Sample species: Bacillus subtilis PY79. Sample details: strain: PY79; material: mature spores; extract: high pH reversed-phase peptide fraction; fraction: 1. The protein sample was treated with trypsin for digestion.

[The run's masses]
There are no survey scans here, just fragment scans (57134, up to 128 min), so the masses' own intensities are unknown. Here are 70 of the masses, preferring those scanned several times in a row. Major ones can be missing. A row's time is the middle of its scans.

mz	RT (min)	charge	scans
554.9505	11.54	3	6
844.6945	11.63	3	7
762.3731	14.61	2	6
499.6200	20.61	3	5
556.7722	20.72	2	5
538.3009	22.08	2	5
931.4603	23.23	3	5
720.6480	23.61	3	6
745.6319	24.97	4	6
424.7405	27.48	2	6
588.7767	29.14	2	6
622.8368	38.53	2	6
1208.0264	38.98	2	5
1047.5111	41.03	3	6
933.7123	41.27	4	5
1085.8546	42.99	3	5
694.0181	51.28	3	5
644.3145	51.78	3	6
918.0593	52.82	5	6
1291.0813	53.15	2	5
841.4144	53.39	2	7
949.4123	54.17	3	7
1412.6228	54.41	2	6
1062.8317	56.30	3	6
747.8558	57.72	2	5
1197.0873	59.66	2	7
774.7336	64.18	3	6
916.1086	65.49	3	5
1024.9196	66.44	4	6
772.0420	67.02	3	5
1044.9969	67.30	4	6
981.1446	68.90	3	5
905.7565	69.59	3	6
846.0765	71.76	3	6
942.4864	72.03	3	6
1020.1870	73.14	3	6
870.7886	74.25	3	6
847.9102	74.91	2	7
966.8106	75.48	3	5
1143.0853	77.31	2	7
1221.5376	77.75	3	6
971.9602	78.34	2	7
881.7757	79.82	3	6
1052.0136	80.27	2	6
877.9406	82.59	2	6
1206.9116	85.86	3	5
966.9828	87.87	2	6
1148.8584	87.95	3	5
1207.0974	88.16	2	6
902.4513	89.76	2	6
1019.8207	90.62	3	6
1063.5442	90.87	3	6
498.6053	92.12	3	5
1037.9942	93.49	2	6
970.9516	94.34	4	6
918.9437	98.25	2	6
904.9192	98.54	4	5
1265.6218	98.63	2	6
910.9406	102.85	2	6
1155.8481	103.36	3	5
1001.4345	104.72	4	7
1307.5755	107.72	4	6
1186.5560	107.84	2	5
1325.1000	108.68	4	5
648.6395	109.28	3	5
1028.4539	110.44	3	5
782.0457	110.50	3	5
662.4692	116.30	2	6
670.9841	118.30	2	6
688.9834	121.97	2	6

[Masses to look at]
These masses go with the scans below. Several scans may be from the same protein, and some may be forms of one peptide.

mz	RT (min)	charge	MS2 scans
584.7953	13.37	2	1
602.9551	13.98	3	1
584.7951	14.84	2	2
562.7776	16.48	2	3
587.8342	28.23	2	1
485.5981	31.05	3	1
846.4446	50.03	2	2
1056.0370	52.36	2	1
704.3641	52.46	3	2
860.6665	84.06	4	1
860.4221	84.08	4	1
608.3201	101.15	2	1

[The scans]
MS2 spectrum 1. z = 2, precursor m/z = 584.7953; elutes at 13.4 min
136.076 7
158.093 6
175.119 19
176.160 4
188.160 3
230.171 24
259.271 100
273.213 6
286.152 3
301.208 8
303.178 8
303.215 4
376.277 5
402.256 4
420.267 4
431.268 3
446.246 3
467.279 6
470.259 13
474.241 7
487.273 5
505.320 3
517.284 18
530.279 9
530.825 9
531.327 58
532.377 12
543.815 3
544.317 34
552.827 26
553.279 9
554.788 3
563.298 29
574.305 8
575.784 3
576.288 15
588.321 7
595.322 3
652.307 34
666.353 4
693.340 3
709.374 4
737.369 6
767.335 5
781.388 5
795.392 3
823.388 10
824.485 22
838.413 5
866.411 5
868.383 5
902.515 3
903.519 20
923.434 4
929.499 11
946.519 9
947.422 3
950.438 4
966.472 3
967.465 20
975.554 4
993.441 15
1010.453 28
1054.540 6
Ions assigned: 175.119 (y1), 303.178 (y3), 652.307 (y6), 767.335 (y7), 868.383 (y8), 301.208 (b1), 402.256 (b2), 517.284 (b3), 574.305 (b4), 737.369 (b5), 866.411 (b6), 923.434 (b7), 158.093 (y1-NH3), 286.152 (y3-NH3), 273.213 (a1), 709.374 (a5), 838.413 (a6), 575.784 (p-H2O++), 136.076 (Imm-Y), 230.171 (tag ion)
Putative peptide: (tmt)-ATDGYEGAR (confidence 99%)

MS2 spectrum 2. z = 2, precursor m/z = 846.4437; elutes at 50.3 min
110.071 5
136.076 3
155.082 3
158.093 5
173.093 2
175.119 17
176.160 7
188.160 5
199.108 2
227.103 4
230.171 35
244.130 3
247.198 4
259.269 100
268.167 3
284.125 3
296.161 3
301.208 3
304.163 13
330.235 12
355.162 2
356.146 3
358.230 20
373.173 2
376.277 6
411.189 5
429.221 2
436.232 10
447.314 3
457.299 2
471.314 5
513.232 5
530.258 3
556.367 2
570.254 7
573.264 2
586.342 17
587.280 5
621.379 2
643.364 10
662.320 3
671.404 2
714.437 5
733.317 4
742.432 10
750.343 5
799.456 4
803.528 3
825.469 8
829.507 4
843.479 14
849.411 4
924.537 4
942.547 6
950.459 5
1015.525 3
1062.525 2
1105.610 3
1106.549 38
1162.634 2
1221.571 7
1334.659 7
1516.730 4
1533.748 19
Ions assigned: 175.119 (y1), 304.163 (y2), 530.258 (y4), 587.280 (y5), 750.343 (y6), 849.411 (y7), 950.459 (y8), 1106.549 (y10), 1221.571 (y11), 1334.659 (y12), 358.230 (b1), 471.314 (b2), 586.342 (b3), 643.364 (b4), 742.432 (b5), 843.479 (b6), 942.547 (b7), 1105.610 (b8), 1162.634 (b9), 158.093 (y1-NH3), 513.232 (y4-NH3), 570.254 (y5-NH3), 733.317 (y6-NH3), 825.469 (b6-H2O), 924.537 (b7-H2O), 330.235 (a1), 714.437 (a5), 155.082 (int GP), 199.108 (int PE-CO), 227.103 (int PE), 284.125 (int GPE), 356.146 (int PEE), 373.173 (int DGVT), 136.076 (Imm-Y), 230.171 (tag ion)
Putative peptide: (tmt)-QLDGVTVYGPEER (confidence 99%)

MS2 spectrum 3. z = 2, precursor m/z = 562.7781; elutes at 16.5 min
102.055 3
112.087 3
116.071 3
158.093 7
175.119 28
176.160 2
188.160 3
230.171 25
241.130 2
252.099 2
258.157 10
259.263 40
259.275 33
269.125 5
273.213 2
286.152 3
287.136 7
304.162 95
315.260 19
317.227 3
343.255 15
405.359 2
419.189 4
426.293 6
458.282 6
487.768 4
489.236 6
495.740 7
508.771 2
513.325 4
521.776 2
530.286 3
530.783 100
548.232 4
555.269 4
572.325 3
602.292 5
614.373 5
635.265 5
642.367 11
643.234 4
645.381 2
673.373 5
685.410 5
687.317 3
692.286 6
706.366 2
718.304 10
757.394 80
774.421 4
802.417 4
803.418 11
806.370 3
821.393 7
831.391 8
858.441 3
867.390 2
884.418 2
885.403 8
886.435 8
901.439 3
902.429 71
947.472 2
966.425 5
Ions assigned: 175.119 (y1), 304.162 (y2), 419.189 (y3), 548.232 (y4), 635.265 (y5), 343.255 (b1), 706.366 (b4), 821.393 (b5), 158.093 (y1-NH3), 286.152 (y2-H2O), 287.136 (y2-NH3), 718.304 (y6-CH4SO), 426.293 (b2-CH4SO), 513.325 (b3-CH4SO), 642.367 (b4-CH4SO), 757.394 (b5-CH4SO), 886.435 (b6-CH4SO), 315.260 (a1), 530.783 (p-CH4SO++), 102.055 (Imm-E), 112.087 (Imm-R-NH3), 230.171 (tag ion)
Putative peptide: (tmt)-LM(ox)SEDER (confidence 99%)

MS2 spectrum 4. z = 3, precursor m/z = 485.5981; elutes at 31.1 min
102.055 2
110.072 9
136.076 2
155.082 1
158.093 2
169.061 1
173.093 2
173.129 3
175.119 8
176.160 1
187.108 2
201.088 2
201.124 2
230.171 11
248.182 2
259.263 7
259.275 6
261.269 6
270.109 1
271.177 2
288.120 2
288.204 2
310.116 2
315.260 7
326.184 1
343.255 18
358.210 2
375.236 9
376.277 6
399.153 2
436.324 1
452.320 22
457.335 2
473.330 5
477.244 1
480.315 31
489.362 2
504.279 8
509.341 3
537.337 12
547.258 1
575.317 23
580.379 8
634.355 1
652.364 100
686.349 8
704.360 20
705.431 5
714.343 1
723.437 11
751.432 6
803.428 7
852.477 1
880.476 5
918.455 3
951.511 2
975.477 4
Ions assigned: 175.119 (y1), 288.204 (y2), 375.236 (y3), 504.279 (y4), 575.317 (y5), 704.360 (y6), 803.428 (y7), 918.455 (y8), 975.477 (y9), 343.255 (b1), 480.315 (b2), 537.337 (b3), 652.364 (b4), 751.432 (b5), 880.476 (b6), 951.511 (b7), 158.093 (y1-NH3), 271.177 (y2-NH3), 358.210 (y3-NH3), 686.349 (y6-H2O), 634.355 (b4-H2O), 315.260 (a1), 452.320 (a2), 509.341 (a3), 723.437 (a5), 852.477 (a6), 173.093 (int EA-CO), 173.129 (int SI-CO), 201.088 (int EA), 201.124 (int SI), 270.109 (int AES-H2O), 288.120 (int AES), 310.116 (int HGD), 102.055 (Imm-E), 110.072 (Imm-H), 230.171 (tag ion)
Putative peptide: (tmt)-IHGDVEAESIR (confidence 99%)

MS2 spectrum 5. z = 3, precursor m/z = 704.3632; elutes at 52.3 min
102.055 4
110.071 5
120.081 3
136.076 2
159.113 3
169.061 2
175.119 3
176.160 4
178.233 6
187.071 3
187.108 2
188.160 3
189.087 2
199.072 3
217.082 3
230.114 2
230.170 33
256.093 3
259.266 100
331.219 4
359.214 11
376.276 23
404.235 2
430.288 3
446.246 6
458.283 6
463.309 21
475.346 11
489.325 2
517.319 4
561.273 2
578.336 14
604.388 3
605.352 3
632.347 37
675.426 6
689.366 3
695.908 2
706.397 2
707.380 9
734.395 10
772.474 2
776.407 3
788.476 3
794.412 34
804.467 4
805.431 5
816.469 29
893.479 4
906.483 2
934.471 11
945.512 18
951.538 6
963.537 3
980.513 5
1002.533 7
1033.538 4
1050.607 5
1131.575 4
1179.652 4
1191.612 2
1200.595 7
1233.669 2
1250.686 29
Ions assigned: 376.276 (y1), 463.309 (y2), 578.336 (y3), 707.380 (y4), 794.412 (y5), 893.479 (y6), 980.513 (y7), 404.235 (b2), 517.319 (b3), 632.347 (b4), 816.469 (b6), 945.512 (b7), 1002.533 (b8), 1131.575 (b9), 689.366 (y4-H2O), 776.407 (y5-H2O), 1200.595 (b10-H2O), 489.325 (a3), 788.476 (a6), 159.113 (int SV-CO), 187.071 (int DA), 187.108 (int SV), 189.087 (int ES-CO), 199.072 (int ES-H2O), 217.082 (int ES), 102.055 (Imm-E), 230.170 (tag ion)
Putative peptide: (tmt)-SSIDALEGESVSEDSK(tmt) (confidence 99%)
Likely interfering peptide: (tmt)-EVFEAEVK(tmt)/2 at m/z 704.91, with 458.283 (b2), 475.346 (y2), 604.388 (y3), 605.352 (b3), 675.426 (y4), 734.395 (b4), 804.467 (y5), 805.431 (b5), 934.471 (b6), 951.538 (y6), 1033.538 (b7), 1050.607 (y7)

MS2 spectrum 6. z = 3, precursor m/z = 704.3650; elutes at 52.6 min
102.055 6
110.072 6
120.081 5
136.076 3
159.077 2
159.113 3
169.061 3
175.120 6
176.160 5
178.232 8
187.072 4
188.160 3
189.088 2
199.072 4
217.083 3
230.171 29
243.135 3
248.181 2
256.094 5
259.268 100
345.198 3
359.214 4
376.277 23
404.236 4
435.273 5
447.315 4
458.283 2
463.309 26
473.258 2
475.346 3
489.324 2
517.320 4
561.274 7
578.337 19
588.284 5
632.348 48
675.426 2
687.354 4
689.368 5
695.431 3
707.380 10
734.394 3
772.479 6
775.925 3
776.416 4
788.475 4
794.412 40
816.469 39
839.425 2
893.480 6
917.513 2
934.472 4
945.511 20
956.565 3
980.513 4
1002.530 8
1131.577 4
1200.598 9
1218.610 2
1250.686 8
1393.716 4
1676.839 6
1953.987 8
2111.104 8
Same precursor as scan 5 and at about the same time. Recurring here: scan 5's b9, y1, y2, y3, y4, y5, y6 and y7.
Ions assigned: 376.277 (y1), 463.309 (y2), 578.337 (y3), 707.380 (y4), 794.412 (y5), 893.480 (y6), 980.513 (y7), 404.236 (b2), 517.320 (b3), 632.348 (b4), 816.469 (b6), 945.511 (b7), 1002.530 (b8), 1131.577 (b9), 1218.610 (b10), 689.368 (y4-H2O), 1200.598 (b10-H2O), 489.324 (a3), 788.475 (a6), 917.513 (a7), 159.077 (int DA-CO), 187.072 (int DA), 189.088 (int ES-CO), 199.072 (int ES-H2O), 217.083 (int ES), 243.135 (int LE), 102.055 (Imm-E), 230.171 (tag ion)
Putative peptide: (tmt)-SSIDALEGESVSEDSK(tmt) (confidence 99%)

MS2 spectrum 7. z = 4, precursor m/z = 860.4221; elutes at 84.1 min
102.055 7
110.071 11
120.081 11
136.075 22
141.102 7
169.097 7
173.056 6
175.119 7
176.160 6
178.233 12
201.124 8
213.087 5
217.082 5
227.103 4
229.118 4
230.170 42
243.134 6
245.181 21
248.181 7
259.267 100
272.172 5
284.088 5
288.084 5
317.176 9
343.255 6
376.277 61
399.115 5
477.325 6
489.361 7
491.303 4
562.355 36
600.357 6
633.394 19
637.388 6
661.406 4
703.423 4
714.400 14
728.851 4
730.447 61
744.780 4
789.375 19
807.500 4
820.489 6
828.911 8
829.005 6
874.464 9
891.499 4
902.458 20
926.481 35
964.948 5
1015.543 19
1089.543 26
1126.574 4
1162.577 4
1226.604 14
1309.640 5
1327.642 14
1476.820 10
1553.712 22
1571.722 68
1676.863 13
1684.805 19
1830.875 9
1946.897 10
Ions assigned: 376.277 (y1), 562.355 (y2), 633.394 (y3), 730.447 (y4), 343.255 (b1), 600.357 (b4), 714.400 (b5), 926.481 (b7), 1089.543 (b8), 1226.604 (b9), 1327.642 (b10), 728.851 (b11++), 1571.722 (b12), 1684.805 (b13), 1162.577 (y8-NH3), 1309.640 (b10-H2O), 1553.712 (b12-H2O), 964.948 (b15-NH3++), 141.102 (int PA-CO), 169.097 (int PA), 173.056 (int GD), 201.124 (int DL-CO), 213.087 (int PD), 229.118 (int DL), 243.134 (int IE), 102.055 (Imm-E), 110.071 (Imm-H), 120.081 (Imm-F), 136.075 (Imm-Y), 230.170 (tag ion)
Putative peptide: (tmt)-IAGENPDYHTEDLFNAIENGDYPAWK(tmt) picked at isotope +1 (confidence 75%); or (tmt)-IAGENPDYHTEDLFN(deam)AIENGDYPAWK(tmt) (confidence 15%); or (tmt)-IAGENPDYHTEDLFNAIEN(deam)GDYPAWK(tmt) (confidence 5%)
The extra dalton could be deamidation or an isotope peak.

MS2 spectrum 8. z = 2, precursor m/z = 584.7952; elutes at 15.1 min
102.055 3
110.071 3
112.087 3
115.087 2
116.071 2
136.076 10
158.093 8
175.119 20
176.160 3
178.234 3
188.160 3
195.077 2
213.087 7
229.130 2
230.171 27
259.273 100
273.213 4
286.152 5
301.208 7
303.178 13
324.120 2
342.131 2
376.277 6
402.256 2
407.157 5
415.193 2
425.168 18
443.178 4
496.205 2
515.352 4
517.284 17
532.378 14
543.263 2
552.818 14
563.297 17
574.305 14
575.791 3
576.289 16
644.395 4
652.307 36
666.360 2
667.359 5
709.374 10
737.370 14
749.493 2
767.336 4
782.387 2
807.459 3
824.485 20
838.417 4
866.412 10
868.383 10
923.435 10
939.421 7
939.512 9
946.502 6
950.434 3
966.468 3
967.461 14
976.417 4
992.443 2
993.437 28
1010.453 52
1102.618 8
The same precursor as scan 1, but 2 min later. The peaks in common include that scan's b5, b6, b7, y1, y3, y6, y7 and y8.
Ions assigned: 175.119 (y1), 303.178 (y3), 652.307 (y6), 767.336 (y7), 868.383 (y8), 301.208 (b1), 402.256 (b2), 517.284 (b3), 574.305 (b4), 737.370 (b5), 866.412 (b6), 923.435 (b7), 158.093 (y1-NH3), 229.130 (y2-NH3), 286.152 (y3-NH3), 415.193 (y4-NH3), 273.213 (a1), 709.374 (a5), 838.417 (a6), 575.791 (p-H2O++), 407.157 (int GYEG), 102.055 (Imm-E), 112.087 (Imm-R-NH3), 136.076 (Imm-Y), 230.171 (tag ion)
Putative peptide: (tmt)-ATDGYEGAR (confidence 99%)

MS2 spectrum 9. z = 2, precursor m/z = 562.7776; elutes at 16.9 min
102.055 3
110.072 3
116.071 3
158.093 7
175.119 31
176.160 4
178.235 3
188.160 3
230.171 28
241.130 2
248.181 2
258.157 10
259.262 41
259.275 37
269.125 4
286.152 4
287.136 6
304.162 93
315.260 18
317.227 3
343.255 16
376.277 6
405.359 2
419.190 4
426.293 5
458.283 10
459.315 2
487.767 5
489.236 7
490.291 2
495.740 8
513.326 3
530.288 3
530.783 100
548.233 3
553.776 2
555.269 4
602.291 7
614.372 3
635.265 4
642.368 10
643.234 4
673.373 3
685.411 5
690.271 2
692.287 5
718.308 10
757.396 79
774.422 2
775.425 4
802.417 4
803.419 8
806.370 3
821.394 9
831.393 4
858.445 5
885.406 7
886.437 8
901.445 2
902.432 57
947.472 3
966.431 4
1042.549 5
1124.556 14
The same precursor as scan 3 and at about the same time. Recurring here: that scan's b1, b5, y1, y2, y3, y4 and y5.
Ions assigned: 175.119 (y1), 304.162 (y2), 419.190 (y3), 548.233 (y4), 635.265 (y5), 343.255 (b1), 490.291 (b2), 821.394 (b5), 158.093 (y1-NH3), 286.152 (y2-H2O), 287.136 (y2-NH3), 426.293 (b2-CH4SO), 513.326 (b3-CH4SO), 642.368 (b4-CH4SO), 757.396 (b5-CH4SO), 886.437 (b6-CH4SO), 315.260 (a1), 553.776 (p-H2O++), 1124.556 (p), 102.055 (Imm-E), 230.171 (tag ion)
Putative peptide: (tmt)-LM(ox)SEDER (confidence 99%)

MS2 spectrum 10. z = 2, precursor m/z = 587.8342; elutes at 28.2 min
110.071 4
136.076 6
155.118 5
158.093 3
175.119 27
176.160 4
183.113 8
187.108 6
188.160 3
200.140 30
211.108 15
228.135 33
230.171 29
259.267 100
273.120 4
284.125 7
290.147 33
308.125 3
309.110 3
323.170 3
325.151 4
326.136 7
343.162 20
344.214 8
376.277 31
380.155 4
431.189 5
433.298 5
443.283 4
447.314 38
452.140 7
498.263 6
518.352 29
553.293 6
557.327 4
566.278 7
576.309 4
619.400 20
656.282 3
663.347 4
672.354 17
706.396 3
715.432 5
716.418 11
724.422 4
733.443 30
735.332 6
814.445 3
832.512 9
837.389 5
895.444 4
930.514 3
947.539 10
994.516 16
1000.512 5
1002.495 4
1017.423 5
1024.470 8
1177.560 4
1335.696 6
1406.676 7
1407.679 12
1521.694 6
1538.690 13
Ions assigned: 376.277 (y1), 447.314 (y2), 518.352 (y3), 619.400 (y4), 733.443 (y5), 832.512 (y6), 947.539 (y7), 228.135 (b2), 343.162 (b3), 715.432 (y5-H2O), 716.418 (y5-NH3), 930.514 (y7-NH3), 211.108 (b2-NH3), 325.151 (b3-H2O), 326.136 (b3-NH3), 200.140 (a2), 230.171 (tag ion)
Putative peptide: NLDVNTAAK(tmt) (confidence 99%)

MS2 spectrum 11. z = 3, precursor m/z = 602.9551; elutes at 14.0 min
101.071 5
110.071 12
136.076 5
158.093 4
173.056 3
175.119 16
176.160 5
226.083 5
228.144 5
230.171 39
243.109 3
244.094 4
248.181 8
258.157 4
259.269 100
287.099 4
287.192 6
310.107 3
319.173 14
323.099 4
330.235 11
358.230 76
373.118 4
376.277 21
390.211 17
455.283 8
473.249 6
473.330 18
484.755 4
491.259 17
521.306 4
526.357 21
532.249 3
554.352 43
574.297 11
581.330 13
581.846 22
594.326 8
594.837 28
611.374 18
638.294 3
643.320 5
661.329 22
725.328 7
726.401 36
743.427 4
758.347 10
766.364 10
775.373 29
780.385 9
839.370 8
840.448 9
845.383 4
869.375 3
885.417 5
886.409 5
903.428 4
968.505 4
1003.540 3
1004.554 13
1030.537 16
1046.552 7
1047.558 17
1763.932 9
Ions assigned: 175.119 (y1), 319.173 (y3), 390.211 (y4), 491.259 (y5), 638.294 (y6), 725.328 (y7), 839.370 (y8), 287.192 (b1), 358.230 (b2), 455.283 (b3), 554.352 (b4), 611.374 (b5), 726.401 (b6), 840.448 (b7), 968.505 (b8), 158.093 (y1-NH3), 473.249 (y5-H2O), 574.297 (y6-CH4SO), 661.329 (y7-CH4SO), 775.373 (y8-CH4SO), 903.428 (y9-CH4SO), 330.235 (a2), 526.357 (a4), 287.099 (int GDN), 101.071 (Imm-Q), 230.171 (tag ion)
Putative peptide: (tmt)-GAPVGDNQNSM(ox)TAGSR (confidence 99%)

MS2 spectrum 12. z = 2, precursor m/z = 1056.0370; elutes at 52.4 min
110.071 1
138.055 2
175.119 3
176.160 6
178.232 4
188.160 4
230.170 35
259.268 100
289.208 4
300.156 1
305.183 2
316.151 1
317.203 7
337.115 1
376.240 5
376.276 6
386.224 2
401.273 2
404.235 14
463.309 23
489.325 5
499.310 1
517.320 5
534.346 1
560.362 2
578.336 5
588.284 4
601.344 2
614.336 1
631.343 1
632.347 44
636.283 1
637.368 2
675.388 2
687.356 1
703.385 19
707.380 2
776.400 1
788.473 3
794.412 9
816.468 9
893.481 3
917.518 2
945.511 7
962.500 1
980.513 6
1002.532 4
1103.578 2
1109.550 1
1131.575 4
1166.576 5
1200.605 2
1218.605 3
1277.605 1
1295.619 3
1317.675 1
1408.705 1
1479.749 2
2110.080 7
The same neutral mass as scan 5, in a different charge state and at about the same time. Shared peaks include that scan's b9, y1, y2, y3, y4, y5, y6 and y7.
Ions assigned: 376.276 (y1), 463.309 (y2), 578.336 (y3), 707.380 (y4), 794.412 (y5), 893.481 (y6), 980.513 (y7), 1109.550 (y8), 1166.576 (y9), 1295.619 (y10), 1408.705 (y11), 1479.749 (y12), 317.203 (b1), 404.235 (b2), 517.320 (b3), 632.347 (b4), 703.385 (b5), 816.468 (b6), 945.511 (b7), 1002.532 (b8), 1131.575 (b9), 1218.605 (b10), 1317.675 (b11), 776.400 (y5-H2O), 962.500 (y7-H2O), 1277.605 (y10-H2O), 386.224 (b2-H2O), 499.310 (b3-H2O), 614.336 (b4-H2O), 1200.605 (b10-H2O), 289.208 (a1), 376.240 (a2), 489.325 (a3), 675.388 (a5), 788.473 (a6), 917.518 (a7), 1103.578 (a9), 300.156 (int IDA), 316.151 (int SID), 230.170 (tag ion)
Putative peptide: (tmt)-SSIDALEGESVSEDSK(tmt) (confidence 99%)

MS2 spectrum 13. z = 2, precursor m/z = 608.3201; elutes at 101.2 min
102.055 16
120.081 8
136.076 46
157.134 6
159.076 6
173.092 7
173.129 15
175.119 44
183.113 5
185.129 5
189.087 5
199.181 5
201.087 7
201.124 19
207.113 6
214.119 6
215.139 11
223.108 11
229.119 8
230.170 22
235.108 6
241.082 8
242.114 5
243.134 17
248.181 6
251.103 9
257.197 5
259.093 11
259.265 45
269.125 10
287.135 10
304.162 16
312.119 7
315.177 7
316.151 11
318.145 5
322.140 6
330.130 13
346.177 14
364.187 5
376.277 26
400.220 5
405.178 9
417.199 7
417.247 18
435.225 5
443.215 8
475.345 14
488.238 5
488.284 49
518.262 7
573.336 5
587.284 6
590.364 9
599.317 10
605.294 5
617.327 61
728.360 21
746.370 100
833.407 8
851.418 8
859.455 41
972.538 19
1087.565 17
Ions assigned: 175.119 (y1), 304.162 (y2), 417.247 (y3), 488.284 (y4), 728.360 (b4), 287.135 (y2-NH3), 400.220 (y3-NH3), 599.317 (p-H2O++), 102.055 (Imm-E), 136.076 (Imm-Y), 230.170 (tag ion)
Putative peptide: (tmt)-LAAY(ph)ALER (confidence 60%)

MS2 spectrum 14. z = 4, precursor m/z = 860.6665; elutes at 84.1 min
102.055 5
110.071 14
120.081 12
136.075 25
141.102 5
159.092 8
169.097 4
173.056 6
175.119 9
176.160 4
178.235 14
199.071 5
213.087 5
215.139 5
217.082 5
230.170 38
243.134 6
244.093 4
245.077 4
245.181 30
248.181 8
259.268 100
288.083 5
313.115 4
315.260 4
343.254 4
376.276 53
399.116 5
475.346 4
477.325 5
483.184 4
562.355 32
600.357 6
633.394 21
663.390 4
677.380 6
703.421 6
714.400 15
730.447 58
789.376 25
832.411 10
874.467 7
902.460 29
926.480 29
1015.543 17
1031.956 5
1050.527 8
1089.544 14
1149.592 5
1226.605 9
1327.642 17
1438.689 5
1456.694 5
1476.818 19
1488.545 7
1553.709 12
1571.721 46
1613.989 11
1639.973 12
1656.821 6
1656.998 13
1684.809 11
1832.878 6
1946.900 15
Ions assigned: 376.276 (y1), 562.355 (y2), 633.394 (y3), 730.447 (y4), 343.254 (b1), 600.357 (b4), 714.400 (b5), 926.480 (b7), 1089.544 (b8), 1226.605 (b9), 1327.642 (b10), 1456.694 (b11), 1571.721 (b12), 1684.809 (b13), 1946.900 (b15), 1438.689 (b11-H2O), 1553.709 (b12-H2O), 315.260 (a1), 1656.821 (a13), 141.102 (int PA-CO), 169.097 (int PA), 173.056 (int N(deam)G), 213.087 (int PD), 215.139 (int IE-CO), 217.082 (int ED-CO), 243.134 (int IE), 244.093 (int EN), 245.077 (int ED), 288.083 (int N(deam)GD), 483.184 (int HTED), 102.055 (Imm-E), 110.071 (Imm-H), 120.081 (Imm-F), 136.075 (Imm-Y), 159.092 (Imm-W), 230.170 (tag ion)
Putative peptide: (tmt)-IAGENPDYHTEDLFN(deam)AIEN(deam)GDYPAWK(tmt) (confidence 35%); or (tmt)-IAGENPDYHTEDLFNAIEN(deam)GDYPAWK(tmt) picked at isotope +1 (confidence 30%); or (tmt)-IAGENPDYHTEDLFN(deam)AIENGDYPAWK(tmt) picked at isotope +1 (confidence 30%)
The extra dalton could be deamidation or an isotope peak.

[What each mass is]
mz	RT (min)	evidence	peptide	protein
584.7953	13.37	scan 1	(tmt)-ATDGYEGAR	sufS
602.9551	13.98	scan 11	(tmt)-GAPVGDNQNSM(ox)TAGSR	katA
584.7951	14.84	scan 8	(tmt)-ATDGYEGAR	sufS
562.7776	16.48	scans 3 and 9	(tmt)-LM(ox)SEDER	katA
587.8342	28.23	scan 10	NLDVNTAAK(tmt)	katA
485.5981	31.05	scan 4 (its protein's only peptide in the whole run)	(tmt)-IHGDVEAESIR	yhbE (rests on one peptide)
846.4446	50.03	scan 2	(tmt)-QLDGVTVYGPEER	sufS
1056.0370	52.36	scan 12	(tmt)-SSIDALEGESVSEDSK(tmt)	tuaF
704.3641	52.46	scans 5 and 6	(tmt)-SSIDALEGESVSEDSK(tmt)	tuaF
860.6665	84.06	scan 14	(tmt)-IAGENPDYHTEDLFN(deam)AIEN(deam)GDYPAWK(tmt) (uncertain)	katA
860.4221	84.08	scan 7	(tmt)-IAGENPDYHTEDLFNAIENGDYPAWK(tmt) picked at isotope +1 (uncertain)	katA
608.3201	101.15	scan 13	(tmt)-LAAY(ph)ALER (uncertain)	sufS, if the peptide is right

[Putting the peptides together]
- Scans 1, 2 and 8: 2 peptides of Cysteine desulfurase SufS (sufS, O32164). These scans cover residues 63-71 and 316-328 of its 406 residues. Scan 13 may belong here too.
- Scans 3, 7, 9, 10, 11 and 14: 4 peptides of Vegetative catalase (katA, P26901). These scans cover residues 11-26, 223-257 and 427-433 of its 483 residues.